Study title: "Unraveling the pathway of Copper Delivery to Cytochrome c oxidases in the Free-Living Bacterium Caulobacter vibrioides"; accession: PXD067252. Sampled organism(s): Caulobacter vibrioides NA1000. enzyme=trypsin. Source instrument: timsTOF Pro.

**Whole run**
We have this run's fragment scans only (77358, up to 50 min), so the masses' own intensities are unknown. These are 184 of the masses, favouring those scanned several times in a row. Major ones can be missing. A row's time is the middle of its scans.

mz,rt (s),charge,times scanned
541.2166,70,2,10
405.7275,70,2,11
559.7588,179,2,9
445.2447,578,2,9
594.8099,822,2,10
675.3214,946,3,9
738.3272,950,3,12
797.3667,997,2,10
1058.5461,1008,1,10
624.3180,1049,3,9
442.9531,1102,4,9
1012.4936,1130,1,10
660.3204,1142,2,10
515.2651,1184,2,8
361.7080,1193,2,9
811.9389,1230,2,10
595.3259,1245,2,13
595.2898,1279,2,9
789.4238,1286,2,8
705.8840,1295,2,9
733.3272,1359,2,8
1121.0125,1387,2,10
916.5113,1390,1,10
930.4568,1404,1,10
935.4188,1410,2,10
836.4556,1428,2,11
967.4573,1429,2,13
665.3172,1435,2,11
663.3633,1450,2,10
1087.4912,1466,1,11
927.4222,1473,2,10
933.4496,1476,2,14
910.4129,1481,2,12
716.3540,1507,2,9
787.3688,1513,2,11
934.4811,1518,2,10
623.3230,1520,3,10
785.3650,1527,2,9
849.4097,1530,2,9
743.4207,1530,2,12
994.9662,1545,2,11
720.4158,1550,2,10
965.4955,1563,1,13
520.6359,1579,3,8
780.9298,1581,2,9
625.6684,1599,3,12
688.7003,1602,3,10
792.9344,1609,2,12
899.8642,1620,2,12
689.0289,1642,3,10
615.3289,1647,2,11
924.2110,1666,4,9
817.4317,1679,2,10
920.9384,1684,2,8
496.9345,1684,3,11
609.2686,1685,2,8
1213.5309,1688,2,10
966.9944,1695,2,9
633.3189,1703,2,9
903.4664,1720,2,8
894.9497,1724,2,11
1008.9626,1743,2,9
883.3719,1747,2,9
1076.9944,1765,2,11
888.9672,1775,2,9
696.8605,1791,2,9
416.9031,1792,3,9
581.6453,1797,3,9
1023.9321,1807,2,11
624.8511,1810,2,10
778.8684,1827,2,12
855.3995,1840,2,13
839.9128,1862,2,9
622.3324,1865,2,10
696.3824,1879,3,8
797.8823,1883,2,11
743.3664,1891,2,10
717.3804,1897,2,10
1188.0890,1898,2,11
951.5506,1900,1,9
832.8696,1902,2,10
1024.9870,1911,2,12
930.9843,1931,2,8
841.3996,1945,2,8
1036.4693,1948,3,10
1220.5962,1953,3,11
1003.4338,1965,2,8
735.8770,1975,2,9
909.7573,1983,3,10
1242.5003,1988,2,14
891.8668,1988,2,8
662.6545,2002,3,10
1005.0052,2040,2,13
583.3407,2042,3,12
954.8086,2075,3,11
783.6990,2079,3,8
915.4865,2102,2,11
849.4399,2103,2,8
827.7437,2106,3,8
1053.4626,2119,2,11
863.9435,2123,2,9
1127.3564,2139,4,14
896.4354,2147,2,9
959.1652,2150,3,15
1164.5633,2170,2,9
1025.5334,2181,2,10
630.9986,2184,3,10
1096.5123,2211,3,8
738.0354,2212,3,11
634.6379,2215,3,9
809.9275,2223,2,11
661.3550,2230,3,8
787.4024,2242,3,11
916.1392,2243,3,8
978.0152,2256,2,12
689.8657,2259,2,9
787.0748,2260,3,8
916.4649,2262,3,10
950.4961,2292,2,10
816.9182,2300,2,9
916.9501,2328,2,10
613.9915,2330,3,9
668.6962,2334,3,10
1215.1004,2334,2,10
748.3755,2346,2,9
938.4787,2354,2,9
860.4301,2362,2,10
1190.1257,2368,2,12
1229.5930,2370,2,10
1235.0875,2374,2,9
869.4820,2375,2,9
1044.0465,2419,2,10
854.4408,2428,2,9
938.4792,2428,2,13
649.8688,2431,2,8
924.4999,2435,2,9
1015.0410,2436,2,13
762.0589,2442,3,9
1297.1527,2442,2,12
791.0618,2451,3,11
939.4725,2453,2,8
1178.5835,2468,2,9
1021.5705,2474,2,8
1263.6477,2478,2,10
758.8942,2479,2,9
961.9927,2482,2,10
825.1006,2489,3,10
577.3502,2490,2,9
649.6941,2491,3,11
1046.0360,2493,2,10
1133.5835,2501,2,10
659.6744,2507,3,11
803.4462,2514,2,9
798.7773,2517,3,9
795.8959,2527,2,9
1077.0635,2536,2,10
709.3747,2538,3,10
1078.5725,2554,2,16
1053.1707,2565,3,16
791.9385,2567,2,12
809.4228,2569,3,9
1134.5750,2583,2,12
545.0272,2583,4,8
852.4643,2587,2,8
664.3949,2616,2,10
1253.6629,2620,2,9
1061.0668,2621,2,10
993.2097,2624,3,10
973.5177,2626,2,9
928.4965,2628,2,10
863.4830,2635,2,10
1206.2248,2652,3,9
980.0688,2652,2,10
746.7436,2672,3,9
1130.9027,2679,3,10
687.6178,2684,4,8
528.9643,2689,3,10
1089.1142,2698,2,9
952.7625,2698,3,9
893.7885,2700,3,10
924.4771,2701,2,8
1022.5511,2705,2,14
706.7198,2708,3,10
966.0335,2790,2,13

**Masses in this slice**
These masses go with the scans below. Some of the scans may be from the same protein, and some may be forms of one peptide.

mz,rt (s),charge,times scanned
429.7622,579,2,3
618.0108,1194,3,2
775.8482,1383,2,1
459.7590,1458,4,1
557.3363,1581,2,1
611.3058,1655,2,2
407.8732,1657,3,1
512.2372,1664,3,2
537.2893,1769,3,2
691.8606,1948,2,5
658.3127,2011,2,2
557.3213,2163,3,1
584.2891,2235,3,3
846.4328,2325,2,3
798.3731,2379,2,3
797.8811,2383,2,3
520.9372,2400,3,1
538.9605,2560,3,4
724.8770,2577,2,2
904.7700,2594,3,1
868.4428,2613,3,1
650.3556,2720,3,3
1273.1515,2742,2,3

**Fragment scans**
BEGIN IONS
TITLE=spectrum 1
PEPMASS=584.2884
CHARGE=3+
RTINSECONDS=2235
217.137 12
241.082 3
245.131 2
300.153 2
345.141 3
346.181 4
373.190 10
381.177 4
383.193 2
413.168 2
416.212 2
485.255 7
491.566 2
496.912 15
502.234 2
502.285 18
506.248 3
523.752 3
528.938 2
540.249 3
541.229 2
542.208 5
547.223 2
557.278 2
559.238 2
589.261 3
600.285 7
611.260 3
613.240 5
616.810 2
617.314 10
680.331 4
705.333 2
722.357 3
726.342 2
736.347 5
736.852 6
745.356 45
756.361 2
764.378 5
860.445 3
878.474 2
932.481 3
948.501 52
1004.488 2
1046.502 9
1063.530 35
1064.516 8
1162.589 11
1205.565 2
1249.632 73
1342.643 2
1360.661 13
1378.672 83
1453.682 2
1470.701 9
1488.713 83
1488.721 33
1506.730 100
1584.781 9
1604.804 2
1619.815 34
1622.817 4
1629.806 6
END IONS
Fragment annotation:
217.137 a2
245.131 b2
300.153 y5-H2O 2+
345.141 QES internal
373.190 b3
485.255 y4-NH3
502.234 b4
502.285 y4
523.752 y9-NH3 2+
589.261 b5
600.285 y5-NH3
616.810 y11-NH3 2+
617.314 y5
745.356 y13-NH3 2+
764.378 y6
860.445 y7-NH3
948.501 y8
1046.502 y9-NH3
1063.530 y9
1162.589 y10
1249.632 y11
1360.661 y12-H2O
1378.672 y12
1488.721 y13-H2O
1506.730 y13
1619.815 y14
What it could be:
* MLQESVDALFDNGRR (confident)
Source protein: DNA-directed RNA polymerase subunit beta' (rpoC, Q9AAU1)

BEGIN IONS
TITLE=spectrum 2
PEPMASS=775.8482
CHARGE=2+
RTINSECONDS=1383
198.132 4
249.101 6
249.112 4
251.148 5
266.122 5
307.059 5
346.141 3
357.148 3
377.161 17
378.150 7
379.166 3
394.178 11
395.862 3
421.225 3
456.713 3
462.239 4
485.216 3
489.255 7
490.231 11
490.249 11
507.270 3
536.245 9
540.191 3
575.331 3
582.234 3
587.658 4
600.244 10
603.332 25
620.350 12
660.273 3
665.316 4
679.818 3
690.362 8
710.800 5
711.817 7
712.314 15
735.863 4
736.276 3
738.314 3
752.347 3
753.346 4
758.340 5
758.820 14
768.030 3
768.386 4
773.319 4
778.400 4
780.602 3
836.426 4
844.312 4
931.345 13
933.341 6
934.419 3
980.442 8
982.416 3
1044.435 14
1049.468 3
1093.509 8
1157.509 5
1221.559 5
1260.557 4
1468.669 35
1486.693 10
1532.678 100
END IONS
Fragment annotation:
249.101 b2-NH3
266.122 b2
377.161 b3-NH3
394.178 b3
485.216 y3
489.255 b4-H2O
507.270 b4
536.245 y4-CH4SO
582.234 y4-H2O
600.244 y4
620.350 b5
679.818 y11-CH4SO 2+
690.362 b6-NH3
711.817 y11 2+
836.426 b7
844.312 y6
931.345 y7
934.419 b8-NH3
1044.435 y8
1093.509 y9-CH4SO
1157.509 y9
What it could be:
* QHQLLSEDDYM(ox)R (confident)
Source protein: DNA-directed RNA polymerase subunit beta' (rpoC, Q9AAU1)

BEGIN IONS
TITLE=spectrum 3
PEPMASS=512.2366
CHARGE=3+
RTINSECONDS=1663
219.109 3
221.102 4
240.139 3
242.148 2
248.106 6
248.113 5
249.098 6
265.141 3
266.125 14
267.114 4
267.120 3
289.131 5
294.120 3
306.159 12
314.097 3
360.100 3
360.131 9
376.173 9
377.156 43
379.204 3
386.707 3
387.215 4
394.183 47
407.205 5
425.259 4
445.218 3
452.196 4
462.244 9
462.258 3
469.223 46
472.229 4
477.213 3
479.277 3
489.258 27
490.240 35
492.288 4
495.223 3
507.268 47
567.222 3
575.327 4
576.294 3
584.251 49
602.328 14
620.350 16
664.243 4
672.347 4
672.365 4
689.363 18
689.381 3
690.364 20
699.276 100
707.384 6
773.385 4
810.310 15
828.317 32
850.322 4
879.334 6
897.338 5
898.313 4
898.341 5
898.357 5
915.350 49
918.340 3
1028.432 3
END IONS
Relative to scan 2, the neutral mass is about 15.99 Da lighter. The peaks in common include scan 2's b2, b3, b4 and b5. Moved by the same mass: that scan's y3 to 469.223, y4 to 584.251, y6 to 828.317, y7 to 915.350, y8 to 1028.432.
Fragment annotation:
242.148 QL internal
248.113 b2-H2O
249.098 b2-NH3
266.125 b2
289.131 y2-NH3
306.159 y2
376.173 b3-H2O
377.156 b3-NH3
394.183 b3
452.196 y3-NH3
469.223 y3
489.258 b4-H2O
490.240 b4-NH3
507.268 b4
567.222 y4-NH3
584.251 y4
620.350 b5
699.276 y5
707.384 b6
810.310 y6-H2O
828.317 y6
897.338 y7-H2O
898.341 y7-H2O iso1
915.350 y7
1028.432 y8
What it could be:
* QHQLLSEDDYMR (confident)
Source protein: DNA-directed RNA polymerase subunit beta' (rpoC, Q9AAU1)

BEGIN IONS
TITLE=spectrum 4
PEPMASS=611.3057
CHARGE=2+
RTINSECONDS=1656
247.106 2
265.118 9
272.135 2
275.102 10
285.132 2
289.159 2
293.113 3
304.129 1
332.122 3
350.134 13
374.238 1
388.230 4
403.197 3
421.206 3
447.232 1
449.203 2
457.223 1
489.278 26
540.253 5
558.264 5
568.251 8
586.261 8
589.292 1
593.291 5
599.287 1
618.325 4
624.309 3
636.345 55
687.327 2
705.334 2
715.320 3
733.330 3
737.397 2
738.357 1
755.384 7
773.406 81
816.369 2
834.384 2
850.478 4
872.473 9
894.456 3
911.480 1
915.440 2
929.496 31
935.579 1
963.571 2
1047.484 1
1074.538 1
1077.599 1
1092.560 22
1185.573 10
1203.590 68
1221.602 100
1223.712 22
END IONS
Fragment annotation:
265.118 a2
272.135 y2-NH3
275.102 b2-H2O
285.132 HF internal
289.159 y2
293.113 b2
332.122 b3-H2O
350.134 b3
388.230 y3
421.206 a4
449.203 b4
489.278 y4
558.264 a5
568.251 b5-H2O
586.261 b5
636.345 y5
705.334 a6
715.320 b6-H2O
733.330 b6
773.406 y6
816.369 b7-H2O
834.384 b7
872.473 y7
911.480 y8-H2O
915.440 b8-H2O
929.496 y8
1047.484 b9
1074.538 y9-H2O
1092.560 y9
1221.602 parent
What it could be:
* EYGVHFTVNR (confident)
Source protein: Tyrosine--tRNA ligase (tyrS, B8GWL9)

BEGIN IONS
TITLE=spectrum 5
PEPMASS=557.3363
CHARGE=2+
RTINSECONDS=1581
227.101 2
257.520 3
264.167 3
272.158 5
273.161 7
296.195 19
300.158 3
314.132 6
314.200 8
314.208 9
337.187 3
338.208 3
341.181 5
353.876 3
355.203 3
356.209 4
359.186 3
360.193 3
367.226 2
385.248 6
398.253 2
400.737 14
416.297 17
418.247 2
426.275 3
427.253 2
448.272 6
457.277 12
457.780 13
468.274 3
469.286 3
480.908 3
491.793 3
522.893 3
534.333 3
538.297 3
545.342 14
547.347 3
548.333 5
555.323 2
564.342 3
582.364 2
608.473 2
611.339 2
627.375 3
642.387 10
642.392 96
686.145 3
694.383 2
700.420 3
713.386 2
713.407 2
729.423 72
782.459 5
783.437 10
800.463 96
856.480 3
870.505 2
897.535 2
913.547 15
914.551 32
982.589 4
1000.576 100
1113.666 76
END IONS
Fragment annotation:
227.101 PE internal
296.195 b3-H2O
314.208 b3
356.209 y6-H2O 2+
385.248 b4
400.737 y7 2+
416.297 y3
448.272 y8-H2O 2+
457.277 y8 2+
457.780 y8 2+ iso1
491.793 y9-H2O 2+
545.342 y4
548.333 parent-H2O 2+
642.392 y5
729.423 y6
782.459 y7-H2O
783.437 y7-NH3
800.463 y7
913.547 y8
1000.576 y9
1113.666 parent
What it could be:
* ISLASPEKIR (confident)
Source protein: DNA-directed RNA polymerase subunit beta' (rpoC, Q9AAU1)

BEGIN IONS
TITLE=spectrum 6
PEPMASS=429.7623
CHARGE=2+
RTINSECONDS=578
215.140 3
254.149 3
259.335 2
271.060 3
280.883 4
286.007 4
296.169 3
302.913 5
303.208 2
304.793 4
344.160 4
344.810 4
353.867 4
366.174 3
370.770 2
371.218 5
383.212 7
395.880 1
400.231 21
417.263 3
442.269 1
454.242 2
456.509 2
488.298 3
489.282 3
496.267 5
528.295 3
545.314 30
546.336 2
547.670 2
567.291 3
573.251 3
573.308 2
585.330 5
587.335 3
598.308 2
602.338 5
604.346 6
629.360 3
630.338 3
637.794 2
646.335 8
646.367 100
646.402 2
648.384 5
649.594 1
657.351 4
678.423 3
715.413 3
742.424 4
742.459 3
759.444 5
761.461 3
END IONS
Fragment annotation:
215.140 IT internal
303.208 y2
344.160 TGAN internal
371.218 y7-H2O 2+
400.231 y3-NH3
417.263 y3
442.269 b5
488.298 y4
528.295 y5-NH3
545.314 y5
646.367 y6
742.424 y7-NH3
759.444 y7
What it could be:
* VITGANKR (confident)
Source protein: DNA-directed RNA polymerase subunit beta' (rpoC, Q9AAU1)

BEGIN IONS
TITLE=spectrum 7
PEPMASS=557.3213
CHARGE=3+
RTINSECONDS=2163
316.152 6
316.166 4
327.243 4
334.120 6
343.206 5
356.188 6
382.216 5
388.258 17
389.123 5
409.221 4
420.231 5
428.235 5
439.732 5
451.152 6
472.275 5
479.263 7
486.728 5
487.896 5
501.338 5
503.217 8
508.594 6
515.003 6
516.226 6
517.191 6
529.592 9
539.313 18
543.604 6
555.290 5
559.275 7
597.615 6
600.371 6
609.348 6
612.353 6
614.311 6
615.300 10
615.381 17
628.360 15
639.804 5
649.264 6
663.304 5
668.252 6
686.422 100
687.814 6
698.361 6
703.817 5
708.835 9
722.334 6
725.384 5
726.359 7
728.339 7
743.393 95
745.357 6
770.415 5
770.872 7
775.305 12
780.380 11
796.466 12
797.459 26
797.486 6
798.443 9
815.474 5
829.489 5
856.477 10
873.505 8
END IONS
Fragment annotation:
316.152 LSD internal
388.258 y4
420.231 b8-NH3 2+
501.338 y5
539.313 b5-H2O
600.371 a6
615.381 y6
628.360 b6
686.422 y7
725.384 b7-H2O
726.359 b7-NH3
743.393 b7
856.477 b8
What it could be:
* KLLSDADIQANIAGIK (fairly confident)
Source protein: Tyrosine--tRNA ligase (tyrS, B8GWL9)

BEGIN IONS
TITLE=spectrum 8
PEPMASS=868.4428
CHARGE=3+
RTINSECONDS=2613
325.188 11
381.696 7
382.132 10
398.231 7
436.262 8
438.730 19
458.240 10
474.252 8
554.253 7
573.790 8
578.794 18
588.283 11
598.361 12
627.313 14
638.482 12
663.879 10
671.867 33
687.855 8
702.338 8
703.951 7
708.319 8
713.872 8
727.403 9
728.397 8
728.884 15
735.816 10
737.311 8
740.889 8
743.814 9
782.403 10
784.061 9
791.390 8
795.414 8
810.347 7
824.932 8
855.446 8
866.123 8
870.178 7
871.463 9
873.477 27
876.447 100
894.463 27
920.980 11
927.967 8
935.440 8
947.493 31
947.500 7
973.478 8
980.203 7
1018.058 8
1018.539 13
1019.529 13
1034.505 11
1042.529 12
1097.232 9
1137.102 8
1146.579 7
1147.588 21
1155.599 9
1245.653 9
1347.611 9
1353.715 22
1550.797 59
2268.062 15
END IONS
Fragment annotation:
325.188 PVQ internal
381.696 y6-NH3 2+
438.730 y7 2+
458.240 FNPV internal
474.252 y8 2+
573.790 y10 2+
671.867 y12 2+
728.884 y13 2+
876.447 y7
947.493 y8
1018.539 y9
1146.579 y10
1245.653 y11
What it could be:
* (ac)-M(ox)NQEVLNIFNPVQAAPTFDQIR (fairly confident)
Source protein: DNA-directed RNA polymerase subunit beta' (rpoC, Q9AAU1)

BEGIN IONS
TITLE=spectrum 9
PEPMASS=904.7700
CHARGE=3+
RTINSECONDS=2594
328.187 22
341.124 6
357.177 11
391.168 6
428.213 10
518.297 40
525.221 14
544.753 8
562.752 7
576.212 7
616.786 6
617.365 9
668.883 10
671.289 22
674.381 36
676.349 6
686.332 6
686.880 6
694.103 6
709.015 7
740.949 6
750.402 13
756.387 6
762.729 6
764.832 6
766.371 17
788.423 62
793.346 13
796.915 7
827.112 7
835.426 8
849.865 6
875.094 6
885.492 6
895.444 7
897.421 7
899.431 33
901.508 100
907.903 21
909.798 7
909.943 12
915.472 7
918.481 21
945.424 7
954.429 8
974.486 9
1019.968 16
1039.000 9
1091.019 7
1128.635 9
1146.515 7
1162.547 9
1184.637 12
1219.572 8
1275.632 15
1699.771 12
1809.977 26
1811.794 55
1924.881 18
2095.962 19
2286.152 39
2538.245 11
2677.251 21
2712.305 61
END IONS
Fragment annotation:
518.297 y4
525.221 b5
617.365 y5
671.289 b13 2+
674.381 y6
750.402 y13 2+
766.371 b7
788.423 y7
849.865 b16 2+
897.421 b8
899.431 y17-H2O 2+
901.508 y8
954.429 b9
1019.968 b19 2+
1128.635 y10
1162.547 b22 2+
1811.794 b17
1924.881 b18
2095.962 b20
2712.305 parent
What it could be:
* AHGC(cam)VLQMGGSDQWGNILNGVELTR (confident)
Source protein: Tyrosine--tRNA ligase (tyrS, B8GWL9)

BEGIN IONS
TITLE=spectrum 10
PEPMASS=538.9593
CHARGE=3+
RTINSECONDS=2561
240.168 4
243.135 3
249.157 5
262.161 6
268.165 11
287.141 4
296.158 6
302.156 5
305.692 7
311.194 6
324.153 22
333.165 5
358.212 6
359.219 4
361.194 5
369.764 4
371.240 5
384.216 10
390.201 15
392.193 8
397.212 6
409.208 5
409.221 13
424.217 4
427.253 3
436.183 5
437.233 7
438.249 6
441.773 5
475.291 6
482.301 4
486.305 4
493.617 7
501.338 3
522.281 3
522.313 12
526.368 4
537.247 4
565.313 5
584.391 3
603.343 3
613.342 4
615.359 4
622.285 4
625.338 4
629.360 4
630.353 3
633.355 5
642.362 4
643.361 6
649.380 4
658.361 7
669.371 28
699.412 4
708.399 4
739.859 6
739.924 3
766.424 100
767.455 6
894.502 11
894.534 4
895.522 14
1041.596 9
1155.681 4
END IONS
Fragment annotation:
268.165 b3-CH4SO
358.212 PFI internal
392.193 y3-NH3
397.212 b4-CH4SO
409.221 y3
522.313 y4
633.355 y10-H2O 2+
642.362 y10 2+
669.371 y5
766.424 y6
894.534 y7
1041.596 y8
What it could be:
* M(ox)ALELFKPFIYAR (confident)
Source protein: DNA-directed RNA polymerase subunit beta' (rpoC, Q9AAU1)

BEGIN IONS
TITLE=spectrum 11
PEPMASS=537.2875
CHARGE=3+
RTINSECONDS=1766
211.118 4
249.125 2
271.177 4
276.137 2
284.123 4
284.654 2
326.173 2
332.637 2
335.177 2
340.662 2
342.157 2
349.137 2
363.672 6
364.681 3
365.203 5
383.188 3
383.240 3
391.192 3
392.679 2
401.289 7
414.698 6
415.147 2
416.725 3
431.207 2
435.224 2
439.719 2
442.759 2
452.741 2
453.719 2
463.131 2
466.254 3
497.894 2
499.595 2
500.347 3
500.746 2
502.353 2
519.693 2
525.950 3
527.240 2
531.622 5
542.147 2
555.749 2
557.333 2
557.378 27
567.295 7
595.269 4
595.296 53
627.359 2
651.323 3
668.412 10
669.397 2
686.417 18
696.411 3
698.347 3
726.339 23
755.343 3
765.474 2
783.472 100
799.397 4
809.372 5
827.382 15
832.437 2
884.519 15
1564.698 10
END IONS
Fragment annotation:
211.118 b2-NH3
271.177 y2-NH3
284.123 PEG internal
363.672 b6 2+
365.203 b3
383.240 y7-H2O 2+
401.289 y3
442.759 y8 2+
453.719 b8-H2O 2+
466.254 b4
500.347 y4
527.240 b9 2+
531.622 parent-NH3 3+
555.749 b10 2+
557.378 y5
595.296 b5
668.412 y6-H2O
669.397 y6-NH3
686.417 y6
726.339 b6
765.474 y7-H2O
783.472 y7
809.372 b7-H2O
827.382 b7
884.519 y8
What it could be:
* ARHTEMTPEGVLLR (confident)
Source protein: DNA-directed RNA polymerase subunit beta' (rpoC, Q9AAU1)

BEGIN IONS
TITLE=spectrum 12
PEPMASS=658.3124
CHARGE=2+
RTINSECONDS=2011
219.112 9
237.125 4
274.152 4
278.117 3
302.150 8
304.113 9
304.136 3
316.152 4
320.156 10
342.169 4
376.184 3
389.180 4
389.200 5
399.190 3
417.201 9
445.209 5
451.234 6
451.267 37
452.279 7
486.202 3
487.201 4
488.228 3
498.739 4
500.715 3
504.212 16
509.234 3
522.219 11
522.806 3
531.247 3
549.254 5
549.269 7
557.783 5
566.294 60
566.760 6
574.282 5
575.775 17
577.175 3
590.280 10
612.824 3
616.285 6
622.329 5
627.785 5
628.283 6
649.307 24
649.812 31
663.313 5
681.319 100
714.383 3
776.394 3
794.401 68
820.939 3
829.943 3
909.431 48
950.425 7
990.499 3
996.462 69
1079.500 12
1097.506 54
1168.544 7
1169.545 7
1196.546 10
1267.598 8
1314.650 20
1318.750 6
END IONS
Fragment annotation:
219.112 b2
302.150 b3-H2O
304.113 TSD internal
316.152 SDL internal
320.156 b3
389.180 b4-H2O
451.267 y3
498.739 y8 2+
504.212 b5-H2O
522.219 b5
549.254 y9 2+
549.269 y4-NH3
566.294 y4
575.775 y10-H2O 2+
649.307 parent-H2O 2+
649.812 parent-H2O 2+ iso1
663.313 y5-H2O
681.319 y5
776.394 y6-H2O
794.401 y6
909.431 y7
996.462 y8
1079.500 y9-H2O
1097.506 y9
1168.544 y10
1169.545 y10 iso1
What it could be:
* FATSDLN(deam)DLYR (confident)
Source protein: DNA-directed RNA polymerase subunit beta' (rpoC, Q9AAU1)

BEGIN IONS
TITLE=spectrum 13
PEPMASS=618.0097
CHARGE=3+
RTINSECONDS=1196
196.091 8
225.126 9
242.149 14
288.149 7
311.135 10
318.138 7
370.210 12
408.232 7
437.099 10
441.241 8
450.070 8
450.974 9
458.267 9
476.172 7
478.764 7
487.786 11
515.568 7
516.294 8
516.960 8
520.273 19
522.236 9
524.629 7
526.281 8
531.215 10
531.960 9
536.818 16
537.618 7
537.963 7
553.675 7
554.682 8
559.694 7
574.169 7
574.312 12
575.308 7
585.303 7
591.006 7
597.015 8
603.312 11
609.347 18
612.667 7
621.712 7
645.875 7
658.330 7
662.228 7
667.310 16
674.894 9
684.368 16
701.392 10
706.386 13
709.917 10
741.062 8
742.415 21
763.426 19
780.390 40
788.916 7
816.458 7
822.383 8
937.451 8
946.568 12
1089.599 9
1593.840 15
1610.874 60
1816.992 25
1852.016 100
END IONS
Fragment annotation:
225.126 b2-NH3
242.149 b2
370.210 b3
441.241 b4
478.764 b9-NH3 2+
520.273 y6
536.818 b10 2+
603.312 y7-CH4SO
609.347 y12 2+
667.310 y7
706.386 y14 2+
763.426 b7
780.390 y8
1089.599 y11
1593.840 y16-NH3
1610.874 y16
1852.016 parent
What it could be:
* LQQAGHKPIVLM(ox)GGGTTK (fairly confident)
Source protein: Tyrosine--tRNA ligase (tyrS, B8GWL9)

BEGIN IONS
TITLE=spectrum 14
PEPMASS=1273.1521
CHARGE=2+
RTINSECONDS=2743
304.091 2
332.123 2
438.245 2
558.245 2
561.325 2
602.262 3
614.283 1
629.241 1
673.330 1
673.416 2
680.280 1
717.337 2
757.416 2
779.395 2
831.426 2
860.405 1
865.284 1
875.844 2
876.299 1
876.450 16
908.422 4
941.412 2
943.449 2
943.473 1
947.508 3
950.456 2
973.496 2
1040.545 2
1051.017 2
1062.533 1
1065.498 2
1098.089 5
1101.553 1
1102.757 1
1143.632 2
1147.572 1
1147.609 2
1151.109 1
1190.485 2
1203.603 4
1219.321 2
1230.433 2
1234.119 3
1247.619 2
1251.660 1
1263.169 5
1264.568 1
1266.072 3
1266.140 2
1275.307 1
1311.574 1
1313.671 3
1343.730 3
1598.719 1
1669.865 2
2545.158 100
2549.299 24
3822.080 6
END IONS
Fragment annotation:
602.262 b5
779.395 y6
876.450 y7
947.508 y8
1203.603 b10
1669.865 b15
What it could be:
* MNQEVLNIFNPVQAAPTFDQIR (tentative)
Source protein: DNA-directed RNA polymerase subunit beta' (rpoC, Q9AAU1), if the peptide is right

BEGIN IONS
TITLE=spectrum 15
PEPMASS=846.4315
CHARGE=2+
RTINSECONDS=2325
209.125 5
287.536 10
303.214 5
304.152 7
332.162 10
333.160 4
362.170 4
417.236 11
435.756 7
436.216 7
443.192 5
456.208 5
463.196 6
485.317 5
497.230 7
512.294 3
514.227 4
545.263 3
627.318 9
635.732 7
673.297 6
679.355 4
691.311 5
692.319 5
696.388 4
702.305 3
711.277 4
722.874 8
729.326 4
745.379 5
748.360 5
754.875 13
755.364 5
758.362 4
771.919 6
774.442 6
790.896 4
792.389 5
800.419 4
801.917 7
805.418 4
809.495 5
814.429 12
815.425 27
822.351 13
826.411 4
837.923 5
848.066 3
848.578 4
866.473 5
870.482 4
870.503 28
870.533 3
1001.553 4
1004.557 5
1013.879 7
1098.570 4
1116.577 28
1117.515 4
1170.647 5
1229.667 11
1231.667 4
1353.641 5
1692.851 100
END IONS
Fragment annotation:
332.162 b3
435.756 y7 2+
463.196 b4
627.318 b6-CH4SO
673.297 b6-H2O
691.311 b6
696.388 PLKDIE internal
745.379 y12-H2O 2+
758.362 b7-CH4SO
814.429 parent-CH4SO 2+
822.351 b7
837.923 parent-NH3 2+
870.503 y7
1001.553 y8
1098.570 y9-H2O
1116.577 y9
1229.667 y10
What it could be:
* IAM(ox)MLDMPLKDIER (leaning)
* IAMM(ox)LDMPLKDIER (doubtful)
Positional isomers that this scan does not fully resolve.
Source protein: DNA-directed RNA polymerase subunit beta' (rpoC, Q9AAU1)

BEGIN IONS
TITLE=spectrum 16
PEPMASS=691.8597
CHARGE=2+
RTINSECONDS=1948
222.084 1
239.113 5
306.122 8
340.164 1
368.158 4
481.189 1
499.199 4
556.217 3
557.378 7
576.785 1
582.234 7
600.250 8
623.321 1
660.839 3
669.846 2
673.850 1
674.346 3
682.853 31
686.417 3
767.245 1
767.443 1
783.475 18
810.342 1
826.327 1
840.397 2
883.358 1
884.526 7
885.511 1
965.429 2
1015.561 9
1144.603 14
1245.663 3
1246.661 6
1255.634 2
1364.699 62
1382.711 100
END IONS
Against scan 11, the neutral mass is about 227.14 Da lighter. The peaks in common include scan 11's y5, y6, y7 and y8. Shifted by that mass: that scan's b4 to 239.113 (b2 here), b5 to 368.158 (b3 here), b6 to 499.199 (b4 here), b7 to 600.250 (b5 here).
Fragment annotation:
239.113 b2
340.164 a3
368.158 b3
481.189 b4-H2O
499.199 b4
557.378 y5
582.234 b5-H2O
600.250 b5
623.321 y11 2+
682.853 parent-H2O 2+
686.417 y6
783.475 y7
826.327 b7
883.358 b8
884.526 y8
1015.561 y9
1144.603 y10
1245.663 y11
1382.711 parent
What it could be:
* HTEMTPEGVLLR (confident)
Source protein: DNA-directed RNA polymerase subunit beta' (rpoC, Q9AAU1)

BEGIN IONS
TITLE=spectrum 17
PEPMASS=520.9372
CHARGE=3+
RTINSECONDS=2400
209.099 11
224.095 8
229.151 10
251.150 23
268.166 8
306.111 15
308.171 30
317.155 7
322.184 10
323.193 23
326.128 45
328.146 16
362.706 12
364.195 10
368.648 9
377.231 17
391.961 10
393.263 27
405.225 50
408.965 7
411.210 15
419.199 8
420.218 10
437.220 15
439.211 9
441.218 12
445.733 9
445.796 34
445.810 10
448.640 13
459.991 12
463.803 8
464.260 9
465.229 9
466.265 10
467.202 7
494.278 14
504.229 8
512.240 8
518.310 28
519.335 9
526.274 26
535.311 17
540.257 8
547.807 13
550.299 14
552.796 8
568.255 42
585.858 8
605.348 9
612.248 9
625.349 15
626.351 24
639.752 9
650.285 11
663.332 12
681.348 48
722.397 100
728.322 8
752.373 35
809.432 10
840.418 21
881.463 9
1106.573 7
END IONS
Fragment annotation:
268.166 PVA internal
308.171 GHI internal
326.128 b3
405.225 y7 2+
411.210 b8-H2O 2+
439.211 b4
518.310 PVAHI internal
526.274 y4
540.257 a5
552.796 y10-H2O 2+
568.255 b5
625.349 y5
663.332 b6-H2O
681.348 b6
722.397 y6
752.373 b7
809.432 y7
1106.573 b11
What it could be:
* MGHIELASPVAHIW (confident)
Source protein: DNA-directed RNA polymerase subunit beta' (rpoC, Q9AAU1)

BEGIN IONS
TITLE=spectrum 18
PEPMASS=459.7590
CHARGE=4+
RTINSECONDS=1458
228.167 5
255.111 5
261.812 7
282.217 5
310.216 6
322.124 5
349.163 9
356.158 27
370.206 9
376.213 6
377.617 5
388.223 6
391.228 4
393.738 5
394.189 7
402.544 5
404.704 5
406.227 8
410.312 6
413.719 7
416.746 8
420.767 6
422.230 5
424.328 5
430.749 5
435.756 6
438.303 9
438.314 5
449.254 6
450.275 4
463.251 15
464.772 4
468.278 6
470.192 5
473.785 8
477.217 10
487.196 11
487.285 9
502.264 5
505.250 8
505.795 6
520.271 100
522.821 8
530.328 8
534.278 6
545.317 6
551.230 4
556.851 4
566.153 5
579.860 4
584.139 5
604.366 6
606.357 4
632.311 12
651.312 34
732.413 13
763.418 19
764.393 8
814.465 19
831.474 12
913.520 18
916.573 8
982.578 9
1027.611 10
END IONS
Compared with scan 13, this peptide measures about 16.00 Da lighter. Shared peaks include that scan's b3, b7 and y6. Moved by the same mass: that scan's y7 to 651.312, y8 to 764.393.
Fragment annotation:
370.206 b3
388.223 y4-H2O
406.227 y4
422.230 b8-NH3 2+
438.303 KPIV internal
463.251 y5
487.285 b9 2+
502.264 y6-H2O
520.271 y6
651.312 y7
763.418 b7
764.393 y8
What it could be:
* LQQAGHKPIVLMGGGTTK (fairly confident)
Source protein: Tyrosine--tRNA ligase (tyrS, B8GWL9)

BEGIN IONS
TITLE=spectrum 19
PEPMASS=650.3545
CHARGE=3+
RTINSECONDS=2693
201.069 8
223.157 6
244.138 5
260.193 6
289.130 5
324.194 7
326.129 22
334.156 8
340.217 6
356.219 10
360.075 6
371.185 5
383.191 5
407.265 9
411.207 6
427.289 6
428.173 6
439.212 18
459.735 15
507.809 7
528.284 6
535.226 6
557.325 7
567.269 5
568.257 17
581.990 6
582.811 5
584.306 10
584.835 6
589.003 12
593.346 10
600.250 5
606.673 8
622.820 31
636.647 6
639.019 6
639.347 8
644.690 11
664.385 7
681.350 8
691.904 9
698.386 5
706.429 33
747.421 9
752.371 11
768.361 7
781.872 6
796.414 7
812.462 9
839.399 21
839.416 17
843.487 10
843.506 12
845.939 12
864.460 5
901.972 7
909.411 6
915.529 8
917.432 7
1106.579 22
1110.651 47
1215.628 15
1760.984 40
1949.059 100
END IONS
Relative to scan 17, this peptide measures about 388.25 Da heavier. Recurring here: that scan's b3, b4, b5, b6, b7 and b11. Moved by the same mass: that scan's y6 to 1110.651 (y9 here).
Fragment annotation:
260.193 y2
326.129 b3
334.156 WF internal
356.219 IEL internal
407.265 y3
411.207 b8-H2O 2+
439.212 b4
459.735 b9-H2O 2+
568.257 b5
593.346 y4
606.673 y16 3+
644.690 parent-NH3 3+
681.350 b6
706.429 y5
747.421 y13-NH3 2+
752.371 b7
812.462 y14 2+
839.416 b8
843.487 y6
901.972 b16 2+
1106.579 b11
1110.651 y9
1760.984 y15
1949.059 parent
What it could be:
* MGHIELASPVAHIWFLK (confident)
Source protein: DNA-directed RNA polymerase subunit beta' (rpoC, Q9AAU1)

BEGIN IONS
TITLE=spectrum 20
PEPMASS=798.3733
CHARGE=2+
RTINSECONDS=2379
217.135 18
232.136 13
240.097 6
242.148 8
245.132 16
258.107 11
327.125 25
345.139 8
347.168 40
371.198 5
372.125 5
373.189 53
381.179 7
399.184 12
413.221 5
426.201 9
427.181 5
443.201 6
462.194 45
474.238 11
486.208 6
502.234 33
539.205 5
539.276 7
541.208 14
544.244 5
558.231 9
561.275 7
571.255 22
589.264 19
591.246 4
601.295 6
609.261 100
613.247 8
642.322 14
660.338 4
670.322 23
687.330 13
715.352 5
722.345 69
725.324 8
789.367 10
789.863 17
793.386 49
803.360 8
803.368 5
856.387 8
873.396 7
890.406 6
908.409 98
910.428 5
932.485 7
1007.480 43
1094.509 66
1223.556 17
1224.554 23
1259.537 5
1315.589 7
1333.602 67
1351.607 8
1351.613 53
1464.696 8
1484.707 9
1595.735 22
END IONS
Compared with scan 1, this peptide measures about 155.11 Da lighter. The peaks in common include scan 1's b2, b3, b4 and b5. Shifted by that mass: scan 1's y4 to 347.168 (y3 here), y5 to 462.194 (y4 here), y6 to 609.261 (y5 here), y8 to 793.386 (y7 here), y9 to 908.409 (y8 here).
Fragment annotation:
217.135 a2
240.097 QE-H2O internal
242.148 LQ internal
245.132 b2
258.107 QE internal
345.139 QES internal
347.168 y3
373.189 b3
462.194 y4
474.238 a4
502.234 b4
571.255 b5-H2O
589.264 b5
591.246 y5-H2O
609.261 y5
670.322 b6-H2O
722.345 y6
789.367 parent-H2O 2+
789.863 parent-NH3 2+
793.386 y7
803.360 b7
856.387 b8-H2O
890.406 y8-H2O
908.409 y8
1007.480 y9
1094.509 y10
1223.556 y11
1224.554 y11 iso1
1333.602 y12-H2O
1351.613 y12
1464.696 y13
1595.735 parent
What it could be:
* MLQESVDALFDN(deam)GR (confident)
Source protein: DNA-directed RNA polymerase subunit beta' (rpoC, Q9AAU1)

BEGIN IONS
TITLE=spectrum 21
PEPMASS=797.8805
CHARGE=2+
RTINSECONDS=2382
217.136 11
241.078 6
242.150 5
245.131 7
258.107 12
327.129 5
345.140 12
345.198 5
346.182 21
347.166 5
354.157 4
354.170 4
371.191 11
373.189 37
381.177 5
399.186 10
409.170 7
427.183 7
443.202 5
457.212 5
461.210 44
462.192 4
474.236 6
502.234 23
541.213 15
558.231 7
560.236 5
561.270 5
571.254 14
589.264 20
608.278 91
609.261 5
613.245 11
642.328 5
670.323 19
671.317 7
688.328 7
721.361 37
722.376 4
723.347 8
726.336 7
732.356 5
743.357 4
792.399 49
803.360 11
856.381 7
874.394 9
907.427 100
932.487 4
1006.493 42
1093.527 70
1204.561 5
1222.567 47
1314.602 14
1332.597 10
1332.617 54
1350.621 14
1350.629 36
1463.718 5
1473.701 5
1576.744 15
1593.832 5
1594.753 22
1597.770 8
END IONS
Against scan 20, the neutral mass is about 0.99 Da lighter. Shared peaks include that scan's b2, b3, b4, b5 and b7. Shifted by that mass: scan 20's y3 to 346.182, y4 to 461.210, y5 to 608.278, y6 to 721.361, y7 to 792.399.
Fragment annotation:
217.136 a2
242.150 LQ internal
245.131 b2
258.107 QE internal
327.129 QES-H2O internal
345.140 QES internal
345.198 a3
346.182 y3
371.191 LQE internal
373.189 b3
443.202 y4-H2O
461.210 y4
474.236 a4
502.234 b4
561.270 a5
571.254 b5-H2O
589.264 b5
608.278 y5
670.323 b6-H2O
688.328 b6
721.361 y6
723.347 y13-H2O 2+
732.356 y13 2+
792.399 y7
803.360 b7
856.381 b8-H2O
874.394 b8
907.427 y8
1006.493 y9
1093.527 y10
1204.561 y11-H2O
1222.567 y11
1332.617 y12-H2O
1350.629 y12
1463.718 y13
1594.753 parent
What it could be:
* MLQESVDALFDNGR (confident)
Source protein: DNA-directed RNA polymerase subunit beta' (rpoC, Q9AAU1)

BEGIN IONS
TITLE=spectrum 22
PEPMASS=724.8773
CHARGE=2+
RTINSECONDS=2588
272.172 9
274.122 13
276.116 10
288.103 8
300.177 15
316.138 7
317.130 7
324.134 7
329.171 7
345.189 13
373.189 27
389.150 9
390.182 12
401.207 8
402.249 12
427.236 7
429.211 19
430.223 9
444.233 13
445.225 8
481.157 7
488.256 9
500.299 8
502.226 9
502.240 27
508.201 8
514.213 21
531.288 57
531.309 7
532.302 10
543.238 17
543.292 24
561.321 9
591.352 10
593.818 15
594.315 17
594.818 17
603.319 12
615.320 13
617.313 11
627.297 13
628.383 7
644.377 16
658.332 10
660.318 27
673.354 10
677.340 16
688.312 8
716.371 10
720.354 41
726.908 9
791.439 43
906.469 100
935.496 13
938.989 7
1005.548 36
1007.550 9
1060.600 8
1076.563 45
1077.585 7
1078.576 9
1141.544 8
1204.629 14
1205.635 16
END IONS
Fragment annotation:
345.189 a3
373.189 b3
402.249 y3
444.233 b4
445.225 y7-NH3 2+
531.288 y4
543.292 b5
593.818 y10-H2O 2+
594.315 y10-NH3 2+
594.818 y10-NH3 2+ iso1
644.377 y5
658.332 b6
716.371 parent-NH3 2+
791.439 y6
906.469 y7
1005.548 y8
1076.563 y9
1204.629 y10
1205.635 y10 iso1
What it could be:
* LMQAVDFLELNR (fairly confident)
Source protein: Tyrosine--tRNA ligase (tyrS, B8GWL9)

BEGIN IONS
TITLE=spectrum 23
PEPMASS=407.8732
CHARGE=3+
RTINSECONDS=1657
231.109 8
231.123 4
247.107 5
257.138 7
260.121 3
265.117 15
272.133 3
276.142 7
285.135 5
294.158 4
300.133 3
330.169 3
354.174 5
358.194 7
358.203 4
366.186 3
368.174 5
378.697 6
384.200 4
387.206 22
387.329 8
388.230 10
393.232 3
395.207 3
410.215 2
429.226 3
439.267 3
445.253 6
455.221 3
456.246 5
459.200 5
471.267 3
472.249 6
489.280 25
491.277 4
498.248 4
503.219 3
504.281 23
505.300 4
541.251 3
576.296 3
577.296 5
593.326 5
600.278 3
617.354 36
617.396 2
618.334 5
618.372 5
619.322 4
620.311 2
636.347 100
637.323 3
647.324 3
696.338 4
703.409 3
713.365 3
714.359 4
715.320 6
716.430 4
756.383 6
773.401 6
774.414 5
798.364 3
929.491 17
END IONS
The same neutral mass as scan 4, in a different charge state and at about the same time. The peaks in common include that scan's y3, y4, y5, y6 and y8.
Fragment annotation:
257.138 HF-CO internal
265.117 a2
272.133 y2-NH3
285.135 HF internal
294.158 GVH internal
378.697 y6-NH3 2+
387.206 y6 2+
388.230 y3
456.246 y8-H2O 2+
471.267 y4-H2O
472.249 y4-NH3
489.280 y4
618.334 y5-H2O
619.322 y5-NH3
636.347 y5
715.320 b6-H2O
756.383 y6-NH3
773.401 y6
929.491 y8
What it could be:
* EYGVHFTVNR (confident)
Source protein: Tyrosine--tRNA ligase (tyrS, B8GWL9)

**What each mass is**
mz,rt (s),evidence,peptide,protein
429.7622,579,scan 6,VITGANKR,rpoC
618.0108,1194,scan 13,LQQAGHKPIVLM(ox)GGGTTK,tyrS
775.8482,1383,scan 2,QHQLLSEDDYM(ox)R,rpoC
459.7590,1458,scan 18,LQQAGHKPIVLMGGGTTK,tyrS
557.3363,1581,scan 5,ISLASPEKIR,rpoC
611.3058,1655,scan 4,EYGVHFTVNR,tyrS
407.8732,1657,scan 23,EYGVHFTVNR,tyrS
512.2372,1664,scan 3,QHQLLSEDDYMR,rpoC
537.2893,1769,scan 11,ARHTEMTPEGVLLR,rpoC
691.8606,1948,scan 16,HTEMTPEGVLLR,rpoC
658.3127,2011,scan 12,FATSDLN(deam)DLYR,rpoC
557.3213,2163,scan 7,KLLSDADIQANIAGIK,tyrS
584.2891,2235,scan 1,MLQESVDALFDNGRR,rpoC
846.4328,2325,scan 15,IAM(ox)MLDMPLKDIER (site uncertain),rpoC
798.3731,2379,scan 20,MLQESVDALFDN(deam)GR,rpoC
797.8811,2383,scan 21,MLQESVDALFDNGR,rpoC
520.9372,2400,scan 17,MGHIELASPVAHIW,rpoC
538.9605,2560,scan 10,M(ox)ALELFKPFIYAR,rpoC
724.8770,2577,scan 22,LMQAVDFLELNR,tyrS
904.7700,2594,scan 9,AHGC(cam)VLQMGGSDQWGNILNGVELTR,tyrS
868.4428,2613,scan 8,(ac)-M(ox)NQEVLNIFNPVQAAPTFDQIR,rpoC
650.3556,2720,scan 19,MGHIELASPVAHIWFLK,rpoC
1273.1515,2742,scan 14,MNQEVLNIFNPVQAAPTFDQIR (uncertain),"rpoC, if the peptide is right"

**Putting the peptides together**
- Scans 1, 2, 3, 5, 6, 8, 10, 11, 12, 15, 16, 17, 19, 20 and 21: 13 peptides of DNA-directed RNA polymerase subunit beta' (rpoC, Q9AAU1). These scans cover residues 1-32, 103-119, 125-138, 157-168, 262-272, 300-314, 317-324, 374-386 and 552-565 of its 1396 residues. Scan 14 may belong here too.
- Scans 4, 7, 9, 13, 18, 22 and 23: 5 peptides of Tyrosine--tRNA ligase (tyrS, B8GWL9). These scans cover residues 66-83, 95-110, 146-155 and 181-217 of its 419 residues.